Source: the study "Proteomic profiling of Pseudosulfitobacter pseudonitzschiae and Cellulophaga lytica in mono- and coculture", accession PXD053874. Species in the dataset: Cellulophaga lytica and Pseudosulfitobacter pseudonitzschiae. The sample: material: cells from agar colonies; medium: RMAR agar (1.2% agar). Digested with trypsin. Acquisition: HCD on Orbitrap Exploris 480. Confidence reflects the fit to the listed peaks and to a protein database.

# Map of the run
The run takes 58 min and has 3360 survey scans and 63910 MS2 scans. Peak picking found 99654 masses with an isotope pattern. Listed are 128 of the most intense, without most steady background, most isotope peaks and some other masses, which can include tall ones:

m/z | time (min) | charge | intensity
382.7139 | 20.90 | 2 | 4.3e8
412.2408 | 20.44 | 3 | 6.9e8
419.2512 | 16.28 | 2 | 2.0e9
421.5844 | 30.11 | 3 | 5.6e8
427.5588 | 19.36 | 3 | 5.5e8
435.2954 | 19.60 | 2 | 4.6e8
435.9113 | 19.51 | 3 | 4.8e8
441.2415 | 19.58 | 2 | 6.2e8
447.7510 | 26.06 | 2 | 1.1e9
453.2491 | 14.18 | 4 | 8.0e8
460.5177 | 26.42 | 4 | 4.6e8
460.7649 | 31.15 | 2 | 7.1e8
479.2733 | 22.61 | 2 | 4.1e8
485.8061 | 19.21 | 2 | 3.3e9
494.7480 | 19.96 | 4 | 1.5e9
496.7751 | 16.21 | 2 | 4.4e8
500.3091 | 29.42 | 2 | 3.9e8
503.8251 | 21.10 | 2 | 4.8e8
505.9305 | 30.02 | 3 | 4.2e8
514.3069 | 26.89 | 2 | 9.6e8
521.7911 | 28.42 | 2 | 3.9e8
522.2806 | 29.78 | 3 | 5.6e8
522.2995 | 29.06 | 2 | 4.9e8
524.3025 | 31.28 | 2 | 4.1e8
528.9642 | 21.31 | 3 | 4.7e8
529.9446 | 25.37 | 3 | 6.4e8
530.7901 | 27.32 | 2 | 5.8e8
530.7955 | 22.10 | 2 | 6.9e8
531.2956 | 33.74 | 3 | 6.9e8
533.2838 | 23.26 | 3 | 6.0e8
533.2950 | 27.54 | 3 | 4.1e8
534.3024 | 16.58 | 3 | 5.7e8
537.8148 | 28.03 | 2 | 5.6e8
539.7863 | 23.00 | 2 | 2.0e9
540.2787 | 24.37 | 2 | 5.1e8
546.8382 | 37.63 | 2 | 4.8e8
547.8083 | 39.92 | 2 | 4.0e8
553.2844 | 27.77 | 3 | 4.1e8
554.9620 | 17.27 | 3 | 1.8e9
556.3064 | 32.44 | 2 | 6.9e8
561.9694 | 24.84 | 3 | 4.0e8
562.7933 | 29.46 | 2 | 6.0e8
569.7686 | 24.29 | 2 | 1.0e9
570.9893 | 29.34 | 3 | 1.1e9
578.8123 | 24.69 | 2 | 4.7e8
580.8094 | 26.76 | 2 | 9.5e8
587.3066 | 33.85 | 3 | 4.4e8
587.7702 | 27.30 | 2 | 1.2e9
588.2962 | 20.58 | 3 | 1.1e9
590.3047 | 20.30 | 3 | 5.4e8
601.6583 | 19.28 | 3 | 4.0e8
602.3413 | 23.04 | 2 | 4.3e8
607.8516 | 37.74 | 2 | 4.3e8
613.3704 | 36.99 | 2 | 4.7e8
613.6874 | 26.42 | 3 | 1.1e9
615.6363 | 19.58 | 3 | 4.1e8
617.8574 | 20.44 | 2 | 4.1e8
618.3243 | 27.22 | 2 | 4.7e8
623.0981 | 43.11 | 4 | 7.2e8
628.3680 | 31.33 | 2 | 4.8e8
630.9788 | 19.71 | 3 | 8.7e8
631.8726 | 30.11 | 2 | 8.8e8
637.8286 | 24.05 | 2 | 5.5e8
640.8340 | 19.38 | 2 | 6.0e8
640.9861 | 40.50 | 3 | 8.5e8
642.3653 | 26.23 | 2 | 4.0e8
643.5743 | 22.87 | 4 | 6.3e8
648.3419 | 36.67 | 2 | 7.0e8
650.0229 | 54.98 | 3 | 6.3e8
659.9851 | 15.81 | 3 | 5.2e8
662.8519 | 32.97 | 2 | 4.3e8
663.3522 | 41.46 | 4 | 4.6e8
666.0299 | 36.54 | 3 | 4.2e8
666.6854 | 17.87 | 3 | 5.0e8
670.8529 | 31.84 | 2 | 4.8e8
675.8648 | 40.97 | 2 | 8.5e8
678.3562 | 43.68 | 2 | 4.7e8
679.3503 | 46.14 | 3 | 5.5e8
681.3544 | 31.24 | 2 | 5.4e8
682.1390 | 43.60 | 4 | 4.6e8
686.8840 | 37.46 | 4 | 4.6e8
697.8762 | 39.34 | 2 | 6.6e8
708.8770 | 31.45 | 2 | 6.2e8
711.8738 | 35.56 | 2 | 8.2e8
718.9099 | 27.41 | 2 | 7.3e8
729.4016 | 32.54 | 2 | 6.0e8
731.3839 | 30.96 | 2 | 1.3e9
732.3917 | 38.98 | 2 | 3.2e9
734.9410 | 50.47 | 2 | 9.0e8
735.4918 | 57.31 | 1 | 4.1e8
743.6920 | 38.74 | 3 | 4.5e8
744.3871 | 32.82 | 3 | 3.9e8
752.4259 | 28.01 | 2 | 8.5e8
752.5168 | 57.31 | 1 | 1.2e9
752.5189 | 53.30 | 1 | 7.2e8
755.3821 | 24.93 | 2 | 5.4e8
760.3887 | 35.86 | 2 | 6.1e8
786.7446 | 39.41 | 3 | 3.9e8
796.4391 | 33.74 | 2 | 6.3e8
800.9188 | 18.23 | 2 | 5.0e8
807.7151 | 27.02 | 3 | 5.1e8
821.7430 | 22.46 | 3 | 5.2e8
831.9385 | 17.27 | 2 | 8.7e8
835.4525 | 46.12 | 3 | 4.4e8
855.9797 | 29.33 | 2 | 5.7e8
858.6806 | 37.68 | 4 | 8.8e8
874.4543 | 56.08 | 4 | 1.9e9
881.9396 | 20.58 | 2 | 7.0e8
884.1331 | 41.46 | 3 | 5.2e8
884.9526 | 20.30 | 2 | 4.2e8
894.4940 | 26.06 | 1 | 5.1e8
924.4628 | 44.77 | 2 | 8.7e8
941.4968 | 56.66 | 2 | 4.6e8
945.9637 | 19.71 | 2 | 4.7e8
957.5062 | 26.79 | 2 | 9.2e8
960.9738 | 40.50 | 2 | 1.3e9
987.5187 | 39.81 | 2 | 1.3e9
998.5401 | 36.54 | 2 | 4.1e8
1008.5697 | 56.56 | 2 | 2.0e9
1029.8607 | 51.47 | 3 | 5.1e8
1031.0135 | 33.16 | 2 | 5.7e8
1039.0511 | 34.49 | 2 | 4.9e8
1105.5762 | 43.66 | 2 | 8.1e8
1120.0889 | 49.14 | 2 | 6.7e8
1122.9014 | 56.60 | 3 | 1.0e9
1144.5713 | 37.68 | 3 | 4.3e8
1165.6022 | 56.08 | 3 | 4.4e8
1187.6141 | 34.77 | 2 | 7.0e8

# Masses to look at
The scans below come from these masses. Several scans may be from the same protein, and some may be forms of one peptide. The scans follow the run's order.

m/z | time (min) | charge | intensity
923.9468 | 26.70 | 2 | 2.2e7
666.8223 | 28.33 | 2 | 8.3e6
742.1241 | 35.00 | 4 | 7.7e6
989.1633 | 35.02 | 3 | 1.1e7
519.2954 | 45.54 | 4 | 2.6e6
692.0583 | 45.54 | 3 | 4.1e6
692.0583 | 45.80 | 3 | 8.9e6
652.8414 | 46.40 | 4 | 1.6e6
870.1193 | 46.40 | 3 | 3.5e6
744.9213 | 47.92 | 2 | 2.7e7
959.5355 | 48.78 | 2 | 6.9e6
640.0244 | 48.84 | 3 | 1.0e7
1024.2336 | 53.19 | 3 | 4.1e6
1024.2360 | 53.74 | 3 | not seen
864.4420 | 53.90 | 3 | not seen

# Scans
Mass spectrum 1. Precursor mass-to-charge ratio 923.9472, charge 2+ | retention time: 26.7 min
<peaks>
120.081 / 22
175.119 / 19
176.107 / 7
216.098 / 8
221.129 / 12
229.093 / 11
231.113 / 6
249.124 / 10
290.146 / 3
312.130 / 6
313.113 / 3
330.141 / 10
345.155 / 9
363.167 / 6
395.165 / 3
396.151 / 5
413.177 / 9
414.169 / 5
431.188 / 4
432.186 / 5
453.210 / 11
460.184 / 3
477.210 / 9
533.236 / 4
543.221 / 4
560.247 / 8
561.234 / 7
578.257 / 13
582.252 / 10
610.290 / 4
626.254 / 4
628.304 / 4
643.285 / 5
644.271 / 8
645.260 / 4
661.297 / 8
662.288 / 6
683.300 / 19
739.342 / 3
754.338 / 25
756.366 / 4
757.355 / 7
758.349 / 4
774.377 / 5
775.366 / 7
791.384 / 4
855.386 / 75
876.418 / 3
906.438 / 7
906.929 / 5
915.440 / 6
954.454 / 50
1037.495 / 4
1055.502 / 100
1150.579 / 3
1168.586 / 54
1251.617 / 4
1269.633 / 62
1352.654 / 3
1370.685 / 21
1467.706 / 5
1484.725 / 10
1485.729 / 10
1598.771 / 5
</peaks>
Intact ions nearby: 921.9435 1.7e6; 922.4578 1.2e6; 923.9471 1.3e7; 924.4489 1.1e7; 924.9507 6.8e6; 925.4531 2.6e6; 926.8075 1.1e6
Annotation: {"y1": 175.119, "y2": 290.146, "y3": 453.210, "y4": 582.252, "y5": 683.300, "y6": 754.338, "y7": 855.386, "y8": 954.454, "y9": 1055.502, "y10": 1168.586, "y11": 1269.633, "y12": 1370.685, "y13": 1484.725, "y14": 1598.771, "b2": 249.124, "b3": 363.167, "b4": 477.210, "b5": 578.257, "y9-18": 1037.495, "y10-18": 1150.579, "y11-18": 1251.617, "y13-17": 1467.706, "b2-18": 231.113, "b3-18": 345.155, "b4-17": 460.184, "b5-18": 560.247, "b5-17": 561.234, "b6-18": 661.297, "b7-18": 774.377, "b7-17": 775.366, "b8-17": 876.418, "a2": 221.129, "prec-17^2": 915.440, "int TN": 216.098, "int NN": 229.093, "int TNN-18": 312.130, "int TNN": 330.141, "int TNNT": 431.188, "imm. F": 120.081, "y13 13C": 1485.729}
Assignment: FTNNTTLTVTATEYDR
Confidence: confident
Not ruled out: n/a
Protein: Protein translocase subunit SecA (secA, F0RFD6)

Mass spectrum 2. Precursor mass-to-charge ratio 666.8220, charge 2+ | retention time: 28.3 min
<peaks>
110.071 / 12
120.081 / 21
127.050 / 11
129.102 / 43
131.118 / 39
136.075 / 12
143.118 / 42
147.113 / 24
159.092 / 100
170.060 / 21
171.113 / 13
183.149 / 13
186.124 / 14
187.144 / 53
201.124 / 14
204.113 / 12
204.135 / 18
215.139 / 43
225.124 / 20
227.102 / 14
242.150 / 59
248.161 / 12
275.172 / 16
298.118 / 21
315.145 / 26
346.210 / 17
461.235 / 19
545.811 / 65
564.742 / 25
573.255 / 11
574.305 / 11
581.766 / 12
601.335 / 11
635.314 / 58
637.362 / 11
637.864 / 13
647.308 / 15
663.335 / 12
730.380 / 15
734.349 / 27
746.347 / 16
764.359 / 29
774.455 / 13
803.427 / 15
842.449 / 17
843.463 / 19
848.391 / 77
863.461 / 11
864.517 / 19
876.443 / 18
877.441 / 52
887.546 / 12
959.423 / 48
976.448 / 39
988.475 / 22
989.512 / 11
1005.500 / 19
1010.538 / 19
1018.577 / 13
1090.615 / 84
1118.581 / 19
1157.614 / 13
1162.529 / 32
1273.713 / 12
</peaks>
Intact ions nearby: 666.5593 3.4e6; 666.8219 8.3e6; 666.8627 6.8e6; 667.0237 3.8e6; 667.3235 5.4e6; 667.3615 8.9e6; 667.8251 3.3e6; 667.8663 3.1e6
Annotation: {"y1": 147.113, "y2": 204.135, "y3": 275.172, "y4": 346.210, "y5": 461.235, "y6": 647.308, "y7": 734.349, "y8": 848.391, "y9": 976.448, "y10": 1162.529, "y10^2": 581.766, "b2": 171.113, "y1-18": 129.102, "y2-18": 186.124, "y9-17": 959.423, "y10-17^2": 573.255, "a2": 143.118, "imm. W": 159.092}
Assignment: AVWQNSWDAAGK
Confidence: confident
Not ruled out: n/a
Protein: Protein translocase subunit SecA (secA, F0RFD6)
Looks chimeric with: TLLQIEPNNYK (2+), giving b2 215.139, y5 635.314, y6 764.359, y7 877.441, y8 1005.500, y9 1118.581

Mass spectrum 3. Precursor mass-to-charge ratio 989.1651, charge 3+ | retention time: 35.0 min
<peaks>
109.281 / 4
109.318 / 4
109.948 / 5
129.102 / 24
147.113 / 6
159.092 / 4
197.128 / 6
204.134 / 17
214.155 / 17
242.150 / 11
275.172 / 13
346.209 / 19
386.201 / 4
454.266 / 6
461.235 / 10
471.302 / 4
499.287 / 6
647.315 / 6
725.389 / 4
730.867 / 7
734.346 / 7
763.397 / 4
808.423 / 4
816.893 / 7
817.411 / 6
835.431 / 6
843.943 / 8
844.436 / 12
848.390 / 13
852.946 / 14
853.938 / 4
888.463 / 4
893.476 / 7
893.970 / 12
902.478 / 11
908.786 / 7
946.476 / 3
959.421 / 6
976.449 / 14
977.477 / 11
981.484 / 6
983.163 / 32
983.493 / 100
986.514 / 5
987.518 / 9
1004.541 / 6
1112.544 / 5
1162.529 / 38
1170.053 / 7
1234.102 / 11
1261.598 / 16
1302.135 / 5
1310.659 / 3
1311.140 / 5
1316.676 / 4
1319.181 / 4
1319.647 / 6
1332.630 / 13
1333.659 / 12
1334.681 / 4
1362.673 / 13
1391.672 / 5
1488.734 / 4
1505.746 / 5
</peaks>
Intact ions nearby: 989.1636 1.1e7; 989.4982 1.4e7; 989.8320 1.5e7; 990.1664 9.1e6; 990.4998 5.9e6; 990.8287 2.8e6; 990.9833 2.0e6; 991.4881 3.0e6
Against scan 2, this peptide measures about 1632.84 Da heavier. Shared peaks include scan 2's y3, y4, y5, y6, y7, y8, y9 and y10.
Annotation: {"y1": 147.113, "y2": 204.134, "y3": 275.172, "y4": 346.209, "y5": 461.235, "y6": 647.315, "y7": 734.346, "y8": 848.390, "y9": 976.449, "y10": 1162.529, "y11": 1261.598, "y12": 1332.630, "y13^2": 730.867, "y15^2": 816.893, "y20^2": 1112.544, "y21^2": 1170.053, "y22^2": 1234.102, "y25^2": 1362.673, "y25^3": 908.786, "y26^3": 946.476, "b2": 242.150, "b4": 386.201, "b5": 499.287, "b9": 1004.541, "b14": 1505.746, "b16^2": 852.946, "b17^2": 902.478, "y1-18": 129.102, "y9-17": 959.421, "b7-17": 725.389, "b9-17": 987.518, "b12-17": 1316.676, "b14-17": 1488.734, "b15-18^2": 808.423, "b16-18^2": 843.943, "b16-17^2": 844.436, "b17-18^2": 893.476, "b17-17^2": 893.970, "b23-17^2": 1302.135, "a2": 214.155, "prec-18^3": 983.163, "prec-17^3": 983.493, "imm. W": 159.092}
Assignment: QLSGIKDYVSLEGDKAVWQNSWDAAGK
Confidence: confident
Not ruled out: n/a
Protein: Protein translocase subunit SecA (secA, F0RFD6)

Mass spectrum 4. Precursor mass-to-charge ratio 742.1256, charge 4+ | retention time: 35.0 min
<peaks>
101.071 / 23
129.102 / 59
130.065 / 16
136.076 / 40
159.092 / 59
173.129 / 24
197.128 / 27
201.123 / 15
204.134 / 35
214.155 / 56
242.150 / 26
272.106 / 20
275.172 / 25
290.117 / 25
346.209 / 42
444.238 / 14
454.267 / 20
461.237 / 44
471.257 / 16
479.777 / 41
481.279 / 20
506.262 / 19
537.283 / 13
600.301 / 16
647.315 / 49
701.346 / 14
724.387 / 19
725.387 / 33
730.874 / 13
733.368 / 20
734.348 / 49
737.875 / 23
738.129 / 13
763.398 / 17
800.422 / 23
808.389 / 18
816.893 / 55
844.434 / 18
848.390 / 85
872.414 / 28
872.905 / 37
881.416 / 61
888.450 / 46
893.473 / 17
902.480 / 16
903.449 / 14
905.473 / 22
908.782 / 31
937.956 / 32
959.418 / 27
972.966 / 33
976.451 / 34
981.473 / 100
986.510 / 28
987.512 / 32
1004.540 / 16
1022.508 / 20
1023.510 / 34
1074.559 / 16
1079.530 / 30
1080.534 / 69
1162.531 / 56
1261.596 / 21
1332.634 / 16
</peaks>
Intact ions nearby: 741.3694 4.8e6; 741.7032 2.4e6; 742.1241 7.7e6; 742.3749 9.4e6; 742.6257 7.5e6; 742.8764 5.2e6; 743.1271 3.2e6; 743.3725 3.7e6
Same neutral mass as scan 3, at another charge and at about the same time. Shared peaks include that scan's y8, y9, y10, y11, y12, y13^2, y15^2 and y25^3.
Annotation: {"y2": 204.134, "y3": 275.172, "y4": 346.209, "y5": 461.237, "y6": 647.315, "y7": 734.348, "y8": 848.390, "y9": 976.451, "y10": 1162.531, "y11": 1261.596, "y12": 1332.634, "y13^2": 730.874, "y15^2": 816.893, "y16^2": 881.416, "y17^2": 937.956, "y18^2": 981.473, "y25^3": 908.782, "b2": 242.150, "b8": 905.473, "b9": 1004.540, "b17^2": 902.480, "y1-18": 129.102, "y9-17": 959.418, "y16-18^2": 872.414, "y16-17^2": 872.905, "y18-17^2": 972.966, "b5-18": 481.279, "b7-17": 725.387, "b8-17": 888.450, "b8-18^2": 444.238, "b9-17": 987.512, "b10-18^2": 537.283, "b16-17^2": 844.434, "b17-18^2": 893.473, "b18-18^2": 986.510, "a1": 101.071, "a2": 214.155, "int LS-28": 173.129, "int LS": 201.123, "int KDYV": 506.262, "imm. Y": 136.076, "imm. W": 159.092}
Assignment: QLSGIKDYVSLEGDKAVWQNSWDAAGK
Confidence: confident
Not ruled out: n/a
Protein: Protein translocase subunit SecA (secA, F0RFD6)

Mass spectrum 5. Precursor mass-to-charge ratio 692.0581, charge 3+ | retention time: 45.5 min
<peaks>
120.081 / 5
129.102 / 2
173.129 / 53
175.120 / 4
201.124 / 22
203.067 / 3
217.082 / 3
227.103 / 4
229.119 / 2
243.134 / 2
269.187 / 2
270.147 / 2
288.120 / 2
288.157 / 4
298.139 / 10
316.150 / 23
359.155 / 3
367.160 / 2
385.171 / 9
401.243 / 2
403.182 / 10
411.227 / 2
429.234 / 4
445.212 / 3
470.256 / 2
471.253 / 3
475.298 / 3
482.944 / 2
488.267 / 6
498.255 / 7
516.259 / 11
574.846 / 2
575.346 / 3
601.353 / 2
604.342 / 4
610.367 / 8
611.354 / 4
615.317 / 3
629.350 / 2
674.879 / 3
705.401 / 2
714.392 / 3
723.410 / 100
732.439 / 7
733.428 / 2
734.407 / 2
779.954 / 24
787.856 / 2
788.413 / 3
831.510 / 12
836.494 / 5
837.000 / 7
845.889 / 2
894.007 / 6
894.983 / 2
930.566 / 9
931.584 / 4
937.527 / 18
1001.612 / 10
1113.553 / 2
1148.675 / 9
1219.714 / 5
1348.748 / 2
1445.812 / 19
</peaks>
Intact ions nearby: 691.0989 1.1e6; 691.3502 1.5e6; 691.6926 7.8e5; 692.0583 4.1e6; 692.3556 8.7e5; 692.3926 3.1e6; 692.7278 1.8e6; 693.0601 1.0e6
Annotation: {"y1": 175.120, "y4": 475.298, "y5": 604.342, "y6": 732.439, "y7": 831.510, "y8": 930.566, "y9": 1001.612, "y10": 1148.675, "y10^2": 574.846, "y11": 1219.714, "y11^2": 610.367, "y12": 1348.748, "y12^2": 674.879, "y13": 1445.812, "y13^2": 723.410, "y14^2": 779.954, "y15^2": 836.494, "y16^2": 894.007, "y17^2": 937.527, "b2": 201.124, "b3": 288.157, "b4": 403.182, "b5": 516.259, "b6": 629.350, "y11-18^2": 601.353, "y13-18^2": 714.392, "b3-18": 270.147, "b4-18": 385.171, "b5-18": 498.255, "a2": 173.129, "int SD": 203.067, "int PE": 227.103, "int DL": 229.119, "int PEA": 298.139, "int LSD": 316.150, "int LPEA": 411.227, "int LSDL": 429.234, "int PEAF": 445.212, "int PEAFAV": 615.317, "imm. F": 120.081, "y10^2 13C": 575.346, "y15^2 13C": 837.000}
Assignment: SLSDLLPEAFAVVKETAKR
Confidence: confident
Not ruled out: n/a
Protein: Protein translocase subunit SecA (secA, F0RFD6)

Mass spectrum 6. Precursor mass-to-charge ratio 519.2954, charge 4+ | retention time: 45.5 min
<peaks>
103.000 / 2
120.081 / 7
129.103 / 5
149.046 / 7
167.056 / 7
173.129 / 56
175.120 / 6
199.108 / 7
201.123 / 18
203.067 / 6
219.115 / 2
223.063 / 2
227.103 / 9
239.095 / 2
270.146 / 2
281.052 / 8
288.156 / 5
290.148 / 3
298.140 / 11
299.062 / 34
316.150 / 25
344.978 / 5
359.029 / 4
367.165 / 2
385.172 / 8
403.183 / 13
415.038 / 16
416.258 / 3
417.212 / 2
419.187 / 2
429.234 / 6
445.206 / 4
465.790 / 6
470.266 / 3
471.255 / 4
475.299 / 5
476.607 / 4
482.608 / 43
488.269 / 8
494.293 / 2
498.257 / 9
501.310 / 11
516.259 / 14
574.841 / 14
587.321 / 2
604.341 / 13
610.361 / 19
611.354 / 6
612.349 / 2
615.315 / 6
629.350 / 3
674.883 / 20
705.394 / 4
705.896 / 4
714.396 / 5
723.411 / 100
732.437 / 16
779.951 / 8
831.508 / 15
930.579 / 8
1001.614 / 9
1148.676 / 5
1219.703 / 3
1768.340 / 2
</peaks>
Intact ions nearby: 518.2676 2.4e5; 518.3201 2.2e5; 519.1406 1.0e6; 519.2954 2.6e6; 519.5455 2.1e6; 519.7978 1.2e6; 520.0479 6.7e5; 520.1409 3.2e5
The same neutral mass as scan 5, in a different charge state and at about the same time. Shared peaks include scan 5's y9, y10, y10^2, y11, y11^2, y12^2, y13^2 and y14^2.
Annotation: {"y1": 175.120, "y4": 475.299, "y5": 604.341, "y6": 732.437, "y7": 831.508, "y7^2": 416.258, "y8": 930.579, "y8^2": 465.790, "y9": 1001.614, "y9^2": 501.310, "y10": 1148.676, "y10^2": 574.841, "y11": 1219.703, "y11^2": 610.361, "y12^2": 674.883, "y13^2": 723.411, "y13^3": 482.608, "y14^2": 779.951, "b2": 201.123, "b3": 288.156, "b4": 403.183, "b5": 516.259, "b6": 629.350, "y5-17": 587.321, "y13-18^2": 714.396, "b3-18": 270.146, "b4-18": 385.172, "b5-18": 498.257, "a2": 173.129, "a5": 488.269, "int PE-28": 199.108, "int SD": 203.067, "int AF": 219.115, "int PE": 227.103, "int AFA": 290.148, "int PEA": 298.140, "int LSD": 316.150, "int LSDL": 429.234, "int PEAF": 445.206, "int PEAFAV": 615.315, "imm. F": 120.081}
Assignment: SLSDLLPEAFAVVKETAKR
Confidence: confident
Not ruled out: n/a
Protein: Protein translocase subunit SecA (secA, F0RFD6)

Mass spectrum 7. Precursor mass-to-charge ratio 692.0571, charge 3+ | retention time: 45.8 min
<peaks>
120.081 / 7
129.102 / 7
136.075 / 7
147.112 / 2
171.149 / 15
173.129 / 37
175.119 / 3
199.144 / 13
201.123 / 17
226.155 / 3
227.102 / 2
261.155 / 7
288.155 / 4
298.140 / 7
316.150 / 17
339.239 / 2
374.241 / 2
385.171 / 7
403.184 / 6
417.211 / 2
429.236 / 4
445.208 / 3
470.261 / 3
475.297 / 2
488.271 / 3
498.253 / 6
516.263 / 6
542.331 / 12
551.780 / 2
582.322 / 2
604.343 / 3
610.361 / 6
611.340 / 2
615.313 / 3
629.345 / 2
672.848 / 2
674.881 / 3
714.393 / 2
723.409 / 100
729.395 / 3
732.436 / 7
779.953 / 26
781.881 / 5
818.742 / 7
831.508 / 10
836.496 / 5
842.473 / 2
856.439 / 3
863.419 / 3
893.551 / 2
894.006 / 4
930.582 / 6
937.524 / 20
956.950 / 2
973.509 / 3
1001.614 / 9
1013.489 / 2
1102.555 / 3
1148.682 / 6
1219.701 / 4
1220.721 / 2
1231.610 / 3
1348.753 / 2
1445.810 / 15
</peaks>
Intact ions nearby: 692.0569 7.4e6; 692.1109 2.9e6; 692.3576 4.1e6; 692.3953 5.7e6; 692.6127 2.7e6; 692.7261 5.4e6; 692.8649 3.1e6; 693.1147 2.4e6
The same precursor as scan 5 and at about the same time. Shared peaks include that scan's y12, y12^2, y13, y13^2, y14^2, y15^2, y16^2 and y17^2.
Annotation: {"y1": 175.119, "y4": 475.297, "y5": 604.343, "y6": 732.436, "y7": 831.508, "y8": 930.582, "y9": 1001.614, "y10": 1148.682, "y11": 1219.701, "y11^2": 610.361, "y12": 1348.753, "y12^2": 674.881, "y13": 1445.810, "y13^2": 723.409, "y14^2": 779.953, "y15^2": 836.496, "y16^2": 894.006, "y17^2": 937.524, "b2": 201.123, "b3": 288.155, "b4": 403.184, "b5": 516.263, "b6": 629.345, "y13-18^2": 714.393, "b4-18": 385.171, "b5-18": 498.253, "b6-18": 611.340, "a2": 173.129, "a5": 488.271, "int VV-28": 171.149, "int VV": 199.144, "int PE": 227.102, "int PEA": 298.140, "int LSD": 316.150, "int LSDL": 429.236, "int PEAF": 445.208, "int PEAFAV": 615.313, "imm. F": 120.081}
Assignment: SLSDLLPEAFAVVKETAKR
Confidence: confident
Not ruled out: n/a
Protein: Protein translocase subunit SecA (secA, F0RFD6)

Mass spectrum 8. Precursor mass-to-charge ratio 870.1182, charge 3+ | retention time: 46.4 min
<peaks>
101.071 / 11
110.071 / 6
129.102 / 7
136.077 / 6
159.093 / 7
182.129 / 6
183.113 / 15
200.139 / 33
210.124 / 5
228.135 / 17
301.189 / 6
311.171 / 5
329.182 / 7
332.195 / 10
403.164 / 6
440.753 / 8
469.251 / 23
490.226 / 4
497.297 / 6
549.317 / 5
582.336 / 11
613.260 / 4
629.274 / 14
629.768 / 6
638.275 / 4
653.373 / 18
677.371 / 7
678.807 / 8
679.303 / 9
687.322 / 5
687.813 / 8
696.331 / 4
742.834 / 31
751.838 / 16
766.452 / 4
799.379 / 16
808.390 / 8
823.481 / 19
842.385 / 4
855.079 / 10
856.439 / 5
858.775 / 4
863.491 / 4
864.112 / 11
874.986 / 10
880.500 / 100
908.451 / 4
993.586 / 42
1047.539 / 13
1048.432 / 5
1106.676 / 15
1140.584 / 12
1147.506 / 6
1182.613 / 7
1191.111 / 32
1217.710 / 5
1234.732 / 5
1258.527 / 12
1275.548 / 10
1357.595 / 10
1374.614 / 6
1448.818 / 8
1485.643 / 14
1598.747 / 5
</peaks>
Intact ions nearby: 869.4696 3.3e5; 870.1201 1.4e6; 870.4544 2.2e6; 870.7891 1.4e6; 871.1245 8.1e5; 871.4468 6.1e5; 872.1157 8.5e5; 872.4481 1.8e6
Annotation: {"y3": 332.195, "y4": 469.251, "y5": 582.336, "y6": 653.373, "y7": 766.452, "y8": 823.481, "y9": 880.500, "y9^2": 440.753, "y10": 993.586, "y10^2": 497.297, "y11": 1106.676, "y12": 1234.732, "y14": 1448.818, "y16^2": 874.986, "y19^2": 1047.539, "y20^2": 1140.584, "y21^2": 1191.111, "b2": 228.135, "b3": 329.182, "b10": 1275.548, "b10^2": 638.275, "b11": 1374.614, "b11^2": 687.813, "b12^2": 751.838, "b13^2": 808.390, "y1-18": 129.102, "y12-17": 1217.710, "b2-18": 210.124, "b3-18": 311.171, "b5-17": 613.260, "b7-18": 842.385, "b8-18^2": 490.226, "b10-17": 1258.527, "b10-18^2": 629.274, "b10-17^2": 629.768, "b11-17": 1357.595, "b11-18^2": 678.807, "b11-17^2": 679.303, "b12-17": 1485.643, "b12-18^2": 742.834, "b13-17": 1598.747, "b13-18^2": 799.379, "a1": 101.071, "a2": 200.139, "a3": 301.189, "prec-18^3": 864.112, "int TWD": 403.164, "imm. H": 110.071, "imm. Y": 136.077, "imm. W": 159.093}
Assignment: QVTWDMVHYDVQLIGGIALHQGK
Confidence: confident
Not ruled out: n/a
Protein: Protein translocase subunit SecA (secA, F0RFD6)

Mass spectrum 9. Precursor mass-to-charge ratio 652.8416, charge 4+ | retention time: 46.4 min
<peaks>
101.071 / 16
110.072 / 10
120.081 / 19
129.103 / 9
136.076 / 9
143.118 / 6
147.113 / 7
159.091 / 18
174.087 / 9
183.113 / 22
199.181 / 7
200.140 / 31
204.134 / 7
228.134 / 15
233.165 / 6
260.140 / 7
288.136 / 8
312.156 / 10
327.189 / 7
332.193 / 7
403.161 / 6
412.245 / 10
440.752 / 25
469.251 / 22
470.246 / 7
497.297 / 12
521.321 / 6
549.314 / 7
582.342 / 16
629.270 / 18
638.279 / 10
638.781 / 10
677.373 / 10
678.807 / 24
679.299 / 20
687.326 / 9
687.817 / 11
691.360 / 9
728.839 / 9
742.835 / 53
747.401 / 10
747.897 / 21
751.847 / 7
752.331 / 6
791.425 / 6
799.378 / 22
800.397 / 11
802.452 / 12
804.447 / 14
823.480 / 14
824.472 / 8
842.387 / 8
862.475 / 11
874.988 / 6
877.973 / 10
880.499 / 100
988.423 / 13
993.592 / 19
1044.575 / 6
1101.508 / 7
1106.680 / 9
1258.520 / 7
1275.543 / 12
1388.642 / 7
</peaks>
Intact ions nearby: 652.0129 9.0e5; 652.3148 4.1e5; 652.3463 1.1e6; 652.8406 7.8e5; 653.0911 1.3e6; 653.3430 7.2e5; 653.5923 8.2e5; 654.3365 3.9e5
The same neutral mass as scan 8, in a different charge state and at about the same time. Recurring here: scan 8's y5, y8, y9, y9^2, y10, y10^2, y11 and y16^2.
Annotation: {"y1": 147.113, "y2": 204.134, "y3": 332.193, "y4": 469.251, "y5": 582.342, "y6^2": 327.189, "y8": 823.480, "y8^2": 412.245, "y9": 880.499, "y9^2": 440.752, "y10": 993.592, "y10^2": 497.297, "y11": 1106.680, "y16^2": 874.988, "b2": 228.134, "b10": 1275.543, "b10^2": 638.279, "b11^2": 687.817, "b12^2": 751.847, "y1-18": 129.103, "b3-17": 312.156, "b7-18": 842.387, "b10-17": 1258.520, "b10-18^2": 629.270, "b11-18^2": 678.807, "b11-17^2": 679.299, "b12-18^2": 742.835, "b13-18^2": 799.378, "a1": 101.071, "a2": 200.140, "int TW-28": 260.140, "int TW": 288.136, "int TWD": 403.161, "imm. H": 110.072, "imm. Y": 136.076, "imm. W": 159.091, "b10^2 13C": 638.781}
Assignment: QVTWDMVHYDVQLIGGIALHQGK
Confidence: confident
Not ruled out: n/a
Protein: Protein translocase subunit SecA (secA, F0RFD6)

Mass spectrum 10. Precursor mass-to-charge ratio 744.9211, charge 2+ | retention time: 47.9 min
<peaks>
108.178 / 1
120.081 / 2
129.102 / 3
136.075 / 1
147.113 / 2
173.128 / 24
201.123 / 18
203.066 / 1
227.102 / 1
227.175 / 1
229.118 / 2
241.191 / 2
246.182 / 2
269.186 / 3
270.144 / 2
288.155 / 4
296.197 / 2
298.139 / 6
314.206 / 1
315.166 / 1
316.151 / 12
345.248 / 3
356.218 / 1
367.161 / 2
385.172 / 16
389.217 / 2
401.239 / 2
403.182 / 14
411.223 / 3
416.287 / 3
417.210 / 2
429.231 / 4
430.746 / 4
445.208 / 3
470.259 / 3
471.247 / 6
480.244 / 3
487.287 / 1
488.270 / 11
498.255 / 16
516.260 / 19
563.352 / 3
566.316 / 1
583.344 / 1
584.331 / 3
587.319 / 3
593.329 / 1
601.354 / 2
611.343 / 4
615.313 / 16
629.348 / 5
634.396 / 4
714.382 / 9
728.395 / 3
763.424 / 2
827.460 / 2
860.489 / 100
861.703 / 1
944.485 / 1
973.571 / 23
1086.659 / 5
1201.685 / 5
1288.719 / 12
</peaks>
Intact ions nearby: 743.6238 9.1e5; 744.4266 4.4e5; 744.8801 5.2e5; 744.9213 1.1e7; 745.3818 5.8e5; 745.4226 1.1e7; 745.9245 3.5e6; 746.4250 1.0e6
Against scan 7, the neutral mass is about 585.32 Da lighter. Shared peaks include that scan's b2, b3, b4, b5 and b6. Shifted by that mass: scan 7's y6 to 147.113 (y1 here), y7 to 246.182 (y2 here), y9 to 416.287 (y4 here), y10 to 563.352 (y5 here), y12 to 763.424 (y7 here).
Annotation: {"y1": 147.113, "y2": 246.182, "y3": 345.248, "y4": 416.287, "y5": 563.352, "y6": 634.396, "y7": 763.424, "y8": 860.489, "y8^2": 430.746, "y9": 973.571, "y9^2": 487.287, "y10": 1086.659, "y11": 1201.685, "y11^2": 601.354, "y12": 1288.719, "b2": 201.123, "b3": 288.155, "b4": 403.182, "b5": 516.260, "b6": 629.348, "y1-18": 129.102, "b3-18": 270.144, "b4-18": 385.172, "b5-18": 498.255, "b6-18": 611.343, "a2": 173.128, "a5": 488.270, "int SD": 203.066, "int PE": 227.102, "int LL": 227.175, "int DL": 229.118, "int PEA": 298.139, "int LSD": 316.151, "int AFAV": 389.217, "int LPEA": 411.223, "int PEAF": 445.208, "int PEAFAV": 615.313, "imm. F": 120.081}
Assignment: SLSDLLPEAFAVVK
Confidence: confident
Not ruled out: n/a
Protein: Protein translocase subunit SecA (secA, F0RFD6)

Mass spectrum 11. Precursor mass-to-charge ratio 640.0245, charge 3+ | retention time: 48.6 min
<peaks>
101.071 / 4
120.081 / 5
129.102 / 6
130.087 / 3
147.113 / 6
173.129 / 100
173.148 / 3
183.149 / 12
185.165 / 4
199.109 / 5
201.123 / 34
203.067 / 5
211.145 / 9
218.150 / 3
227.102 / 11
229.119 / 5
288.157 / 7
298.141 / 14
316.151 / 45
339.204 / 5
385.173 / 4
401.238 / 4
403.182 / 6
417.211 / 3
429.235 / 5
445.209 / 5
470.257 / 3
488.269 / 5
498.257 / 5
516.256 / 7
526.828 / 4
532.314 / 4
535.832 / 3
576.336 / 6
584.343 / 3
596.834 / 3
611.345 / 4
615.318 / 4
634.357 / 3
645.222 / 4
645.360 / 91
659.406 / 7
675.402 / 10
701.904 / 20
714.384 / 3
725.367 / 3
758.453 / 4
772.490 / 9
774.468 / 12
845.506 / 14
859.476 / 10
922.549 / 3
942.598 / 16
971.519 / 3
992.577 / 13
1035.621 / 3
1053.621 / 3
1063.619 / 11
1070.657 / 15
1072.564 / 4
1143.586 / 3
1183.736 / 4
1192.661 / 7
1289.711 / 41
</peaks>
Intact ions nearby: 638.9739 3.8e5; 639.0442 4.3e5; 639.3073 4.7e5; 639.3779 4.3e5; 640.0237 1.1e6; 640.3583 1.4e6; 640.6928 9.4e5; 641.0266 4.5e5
Against scan 7, this peptide measures about 156.10 Da lighter. Recurring here: scan 7's b2, b3 and b4. Shifted by that mass: scan 7's y6 to 576.336 (y5 here), y7 to 675.402 (y6 here), y8 to 774.468 (y7 here), y9 to 845.506 (y8 here), y10 to 992.577 (y9 here).
Annotation: {"y1": 147.113, "y2": 218.150, "y5": 576.336, "y6": 675.402, "y7": 774.468, "y8": 845.506, "y9": 992.577, "y10": 1063.619, "y10^2": 532.314, "y11": 1192.661, "y11^2": 596.834, "y12": 1289.711, "y12^2": 645.360, "y13^2": 701.904, "y14^2": 758.453, "y16^2": 859.476, "b2": 201.123, "b3": 288.157, "b4": 403.182, "y1-18": 129.102, "y1-17": 130.087, "b4-18": 385.173, "b5-18": 498.257, "b6-18": 611.345, "a2": 173.129, "prec-17^3": 634.357, "int LP-28": 183.149, "int PE-28": 199.109, "int SD": 203.067, "int LP": 211.145, "int PE": 227.102, "int DL": 229.119, "int PEA": 298.141, "int LSD": 316.151, "int LSDL": 429.235, "int PEAF": 445.209, "int PEAFAV": 615.318, "imm. F": 120.081}
Assignment: SLSDLLPEAFAVVKETAK
Confidence: confident
Not ruled out: n/a
Protein: Protein translocase subunit SecA (secA, F0RFD6)

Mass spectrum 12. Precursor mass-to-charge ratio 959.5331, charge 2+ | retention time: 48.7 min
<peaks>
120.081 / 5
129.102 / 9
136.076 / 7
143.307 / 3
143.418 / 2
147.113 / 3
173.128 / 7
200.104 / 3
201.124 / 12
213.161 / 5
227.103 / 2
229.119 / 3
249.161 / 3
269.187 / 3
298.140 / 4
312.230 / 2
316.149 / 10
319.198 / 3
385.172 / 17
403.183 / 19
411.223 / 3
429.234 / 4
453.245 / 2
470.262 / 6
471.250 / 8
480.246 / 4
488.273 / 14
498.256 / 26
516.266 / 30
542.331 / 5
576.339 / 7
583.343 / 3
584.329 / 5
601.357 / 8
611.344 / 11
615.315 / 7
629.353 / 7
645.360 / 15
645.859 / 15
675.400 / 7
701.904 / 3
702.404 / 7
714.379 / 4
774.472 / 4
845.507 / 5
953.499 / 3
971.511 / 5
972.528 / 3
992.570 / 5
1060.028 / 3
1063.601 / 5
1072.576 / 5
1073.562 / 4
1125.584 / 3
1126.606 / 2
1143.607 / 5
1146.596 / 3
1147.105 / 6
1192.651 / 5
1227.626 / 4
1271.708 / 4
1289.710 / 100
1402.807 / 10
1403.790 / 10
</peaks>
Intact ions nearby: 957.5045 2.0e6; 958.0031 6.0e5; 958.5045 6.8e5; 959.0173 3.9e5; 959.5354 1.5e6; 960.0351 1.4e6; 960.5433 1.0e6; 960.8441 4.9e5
Same neutral mass as scan 11, in a different charge state and at about the same time. Recurring here: scan 11's y7, y8, y9, y10, y11, y12, y12^2 and y13^2.
Annotation: {"y1": 147.113, "y3": 319.198, "y5": 576.339, "y6": 675.400, "y7": 774.472, "y8": 845.507, "y9": 992.570, "y10": 1063.601, "y11": 1192.651, "y12": 1289.710, "y12^2": 645.360, "y13": 1402.807, "y13^2": 701.904, "b2": 201.124, "b4": 403.183, "b5": 516.266, "b6": 629.353, "b10": 1073.562, "y1-18": 129.102, "y9-17^2": 488.273, "y12-18": 1271.708, "b4-18": 385.172, "b5-18": 498.256, "b6-18": 611.344, "a2": 173.128, "a6": 601.357, "int PE": 227.103, "int DL": 229.119, "int PEA": 298.140, "int LSD": 316.149, "int LPEA": 411.223, "int LSDL": 429.234, "int PEAFAV": 615.315, "imm. F": 120.081, "y12^2 13C": 645.859}
Assignment: SLSDLLPEAFAVVKETAK
Confidence: probable
Not ruled out: n/a
Protein: Protein translocase subunit SecA (secA, F0RFD6)

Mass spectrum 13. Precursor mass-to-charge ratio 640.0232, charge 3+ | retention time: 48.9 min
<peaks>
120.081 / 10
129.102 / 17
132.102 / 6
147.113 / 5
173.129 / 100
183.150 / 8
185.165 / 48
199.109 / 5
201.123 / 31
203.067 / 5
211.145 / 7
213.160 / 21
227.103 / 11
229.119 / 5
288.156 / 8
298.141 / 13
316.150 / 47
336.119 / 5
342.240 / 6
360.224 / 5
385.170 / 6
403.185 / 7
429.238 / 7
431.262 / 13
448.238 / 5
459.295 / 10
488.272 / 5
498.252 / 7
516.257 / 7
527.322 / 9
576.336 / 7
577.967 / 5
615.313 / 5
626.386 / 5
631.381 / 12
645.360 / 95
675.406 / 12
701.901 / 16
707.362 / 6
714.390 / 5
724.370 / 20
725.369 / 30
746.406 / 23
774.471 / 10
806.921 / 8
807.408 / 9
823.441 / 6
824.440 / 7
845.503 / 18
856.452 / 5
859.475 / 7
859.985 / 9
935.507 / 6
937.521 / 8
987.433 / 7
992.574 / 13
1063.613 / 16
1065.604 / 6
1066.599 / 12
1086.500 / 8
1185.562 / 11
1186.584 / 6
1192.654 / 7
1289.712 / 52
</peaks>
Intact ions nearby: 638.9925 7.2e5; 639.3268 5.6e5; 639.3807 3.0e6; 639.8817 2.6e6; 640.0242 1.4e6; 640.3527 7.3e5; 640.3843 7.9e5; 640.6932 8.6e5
Same neutral mass as scan 12, in a different charge state and at about the same time. Shared peaks include scan 12's y7, y8, y9, y10, y11, y12, y12^2 and y13^2.
Annotation: {"y1": 147.113, "y4": 448.238, "y5": 576.336, "y6": 675.406, "y7": 774.471, "y8": 845.503, "y9": 992.574, "y10": 1063.613, "y11": 1192.654, "y12": 1289.712, "y12^2": 645.360, "y13^2": 701.901, "y16^2": 859.475, "b2": 201.123, "b3": 288.156, "b4": 403.185, "y1-18": 129.102, "b4-18": 385.170, "b5-18": 498.252, "a2": 173.129, "int LP-28": 183.150, "int PE-28": 199.109, "int SD": 203.067, "int LP": 211.145, "int PE": 227.103, "int DL": 229.119, "int PEA": 298.141, "int LSD": 316.150, "int LSDL": 429.238, "int PEAFAV": 615.313, "imm. F": 120.081}
Assignment: SLSDLLPEAFAVVKETAK
Confidence: confident
Not ruled out: n/a
Protein: Protein translocase subunit SecA (secA, F0RFD6)

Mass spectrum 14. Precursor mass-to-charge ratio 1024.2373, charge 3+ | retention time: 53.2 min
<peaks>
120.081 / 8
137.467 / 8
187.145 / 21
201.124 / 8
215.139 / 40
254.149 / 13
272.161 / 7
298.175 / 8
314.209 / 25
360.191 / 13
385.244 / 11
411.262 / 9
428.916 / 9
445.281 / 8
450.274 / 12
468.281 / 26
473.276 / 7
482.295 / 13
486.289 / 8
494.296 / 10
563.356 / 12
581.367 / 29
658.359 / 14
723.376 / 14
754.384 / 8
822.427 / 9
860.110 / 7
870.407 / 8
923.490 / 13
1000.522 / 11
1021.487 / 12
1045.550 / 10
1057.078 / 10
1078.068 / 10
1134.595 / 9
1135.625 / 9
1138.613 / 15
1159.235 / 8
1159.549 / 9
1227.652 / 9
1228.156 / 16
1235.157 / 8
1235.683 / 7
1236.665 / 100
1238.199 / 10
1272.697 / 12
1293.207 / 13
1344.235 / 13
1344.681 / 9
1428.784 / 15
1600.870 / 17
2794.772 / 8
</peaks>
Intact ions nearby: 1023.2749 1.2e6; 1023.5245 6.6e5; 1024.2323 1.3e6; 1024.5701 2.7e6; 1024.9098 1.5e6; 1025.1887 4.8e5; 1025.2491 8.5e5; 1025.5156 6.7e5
Annotation: {"y4": 494.296, "y6": 723.376, "y7": 822.427, "y8": 923.490, "y10": 1135.625, "y11": 1272.697, "y13": 1428.784, "y19^2": 1000.522, "y20^2": 1057.078, "y21^2": 1138.613, "y23^2": 1236.665, "y24^2": 1293.207, "b2": 215.139, "b3": 314.209, "b4": 385.244, "b5": 486.289, "y2-17": 201.124, "y23-18^2": 1227.652, "y23-17^2": 1228.156, "b5-18": 468.281, "b6-18": 581.367, "a2": 187.145, "int VAT-18": 254.149, "int VAT": 272.161, "int PVY": 360.191, "int TLPV": 411.262, "int LPVY": 473.276, "int PVYLNA": 658.359}
Assignment: TLVATLPVYLNALTGN(+0.98)GVHLVTVNDYLAK
Confidence: likely
Not ruled out: TLVATLPVYLN(+0.98)ALTGNGVHLVTVNDYLAK (unlikely)
Protein: Protein translocase subunit SecA (secA, F0RFD6)

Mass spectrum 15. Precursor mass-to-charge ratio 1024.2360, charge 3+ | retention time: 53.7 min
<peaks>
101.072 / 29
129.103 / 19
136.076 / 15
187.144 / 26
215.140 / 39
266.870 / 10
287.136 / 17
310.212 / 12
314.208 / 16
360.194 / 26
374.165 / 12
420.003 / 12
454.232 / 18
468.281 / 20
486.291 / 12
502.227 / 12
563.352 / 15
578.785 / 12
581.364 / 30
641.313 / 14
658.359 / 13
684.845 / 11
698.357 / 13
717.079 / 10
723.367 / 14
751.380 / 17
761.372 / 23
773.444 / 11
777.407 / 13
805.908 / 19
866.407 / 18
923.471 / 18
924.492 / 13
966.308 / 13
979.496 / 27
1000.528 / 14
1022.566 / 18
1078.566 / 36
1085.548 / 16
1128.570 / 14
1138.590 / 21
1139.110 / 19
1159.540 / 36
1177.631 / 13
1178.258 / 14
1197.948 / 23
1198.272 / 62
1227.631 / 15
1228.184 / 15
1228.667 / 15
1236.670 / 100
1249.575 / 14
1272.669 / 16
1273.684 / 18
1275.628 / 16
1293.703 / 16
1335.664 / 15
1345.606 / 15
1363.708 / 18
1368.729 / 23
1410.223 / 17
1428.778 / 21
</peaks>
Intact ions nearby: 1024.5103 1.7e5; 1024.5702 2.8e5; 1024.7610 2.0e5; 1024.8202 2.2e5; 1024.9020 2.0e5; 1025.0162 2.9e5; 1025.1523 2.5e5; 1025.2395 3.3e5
Annotation: {"y6": 723.367, "y8": 923.471, "y9": 1022.566, "y11": 1272.669, "y13": 1428.778, "y19^2": 1000.528, "y21^2": 1138.590, "y23^2": 1236.670, "b2": 215.140, "b3": 314.208, "b5": 486.291, "y1-18": 129.103, "y23-18^2": 1227.631, "b5-18": 468.281, "b6-18": 581.364, "a2": 187.144, "int LPV": 310.212, "int PVY": 360.194, "int PVYLNA": 658.359, "imm. Y": 136.076}
Assignment: TLVATLPVYLNALTGN(+0.98)GVHLVTVNDYLAK
Confidence: likely
Not ruled out: TLVATLPVYLN(+0.98)ALTGNGVHLVTVNDYLAK (unlikely)
Protein: Protein translocase subunit SecA (secA, F0RFD6), if the peptide is right

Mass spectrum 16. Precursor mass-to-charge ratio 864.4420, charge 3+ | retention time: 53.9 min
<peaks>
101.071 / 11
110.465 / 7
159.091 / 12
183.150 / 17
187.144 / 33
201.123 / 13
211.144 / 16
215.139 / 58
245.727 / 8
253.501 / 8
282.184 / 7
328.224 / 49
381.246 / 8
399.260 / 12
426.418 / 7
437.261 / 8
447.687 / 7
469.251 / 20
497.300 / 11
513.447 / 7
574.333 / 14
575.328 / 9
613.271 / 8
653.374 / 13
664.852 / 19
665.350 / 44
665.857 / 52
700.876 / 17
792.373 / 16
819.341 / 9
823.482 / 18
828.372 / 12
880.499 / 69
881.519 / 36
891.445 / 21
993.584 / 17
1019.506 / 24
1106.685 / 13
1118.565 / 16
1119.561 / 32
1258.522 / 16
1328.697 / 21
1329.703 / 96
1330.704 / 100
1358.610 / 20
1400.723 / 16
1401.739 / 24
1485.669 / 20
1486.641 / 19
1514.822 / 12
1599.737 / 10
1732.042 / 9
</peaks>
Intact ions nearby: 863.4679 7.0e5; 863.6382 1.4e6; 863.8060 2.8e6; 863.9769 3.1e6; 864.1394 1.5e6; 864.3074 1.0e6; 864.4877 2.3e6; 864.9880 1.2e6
Relative to scan 8, the neutral mass is about 17.03 Da lighter. Recurring here: scan 8's y4, y6, y8, y9, y10, y10^2 and y11. Moved by the same mass: scan 8's b10 to 1258.522.
Annotation: {"y4": 469.251, "y6": 653.374, "y8": 823.482, "y9": 880.499, "y10": 993.584, "y10^2": 497.300, "y11": 1106.685, "b5": 613.271, "b10": 1258.522, "b12": 1485.669, "imm. Q": 101.071, "imm. W": 159.091}
Assignment: (-17.03)-QVTWDMVHYDVQLIGGIALHQGK
Confidence: probable
Not ruled out: n/a
Protein: Protein translocase subunit SecA (secA, F0RFD6)

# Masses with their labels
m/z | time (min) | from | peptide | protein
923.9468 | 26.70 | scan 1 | FTNNTTLTVTATEYDR | secA
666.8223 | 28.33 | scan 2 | AVWQNSWDAAGK | secA
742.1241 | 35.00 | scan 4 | QLSGIKDYVSLEGDKAVWQNSWDAAGK | secA
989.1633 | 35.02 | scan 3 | QLSGIKDYVSLEGDKAVWQNSWDAAGK | secA
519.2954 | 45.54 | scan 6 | SLSDLLPEAFAVVKETAKR | secA
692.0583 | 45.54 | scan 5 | SLSDLLPEAFAVVKETAKR | secA
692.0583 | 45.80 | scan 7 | SLSDLLPEAFAVVKETAKR | secA
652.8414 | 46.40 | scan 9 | QVTWDMVHYDVQLIGGIALHQGK | secA
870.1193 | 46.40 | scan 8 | QVTWDMVHYDVQLIGGIALHQGK | secA
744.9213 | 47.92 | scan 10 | SLSDLLPEAFAVVK | secA
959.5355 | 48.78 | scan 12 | SLSDLLPEAFAVVKETAK | secA
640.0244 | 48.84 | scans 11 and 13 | SLSDLLPEAFAVVKETAK | secA
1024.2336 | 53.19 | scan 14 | TLVATLPVYLNALTGN(+0.98)GVHLVTVNDYLAK (site uncertain) | secA
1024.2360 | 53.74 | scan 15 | TLVATLPVYLNALTGN(+0.98)GVHLVTVNDYLAK (uncertain) | secA, if the peptide is right
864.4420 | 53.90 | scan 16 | (-17.03)-QVTWDMVHYDVQLIGGIALHQGK | secA

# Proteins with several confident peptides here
- Scans 1, 2, 3, 4, 5, 6, 7, 8, 9, 10, 11, 12, 13, 14 and 16: 8 peptides of Protein translocase subunit SecA (secA, F0RFD6). These scans cover residues 104-188 and 199-227 of its 1120 residues. Scan 15 may belong here too.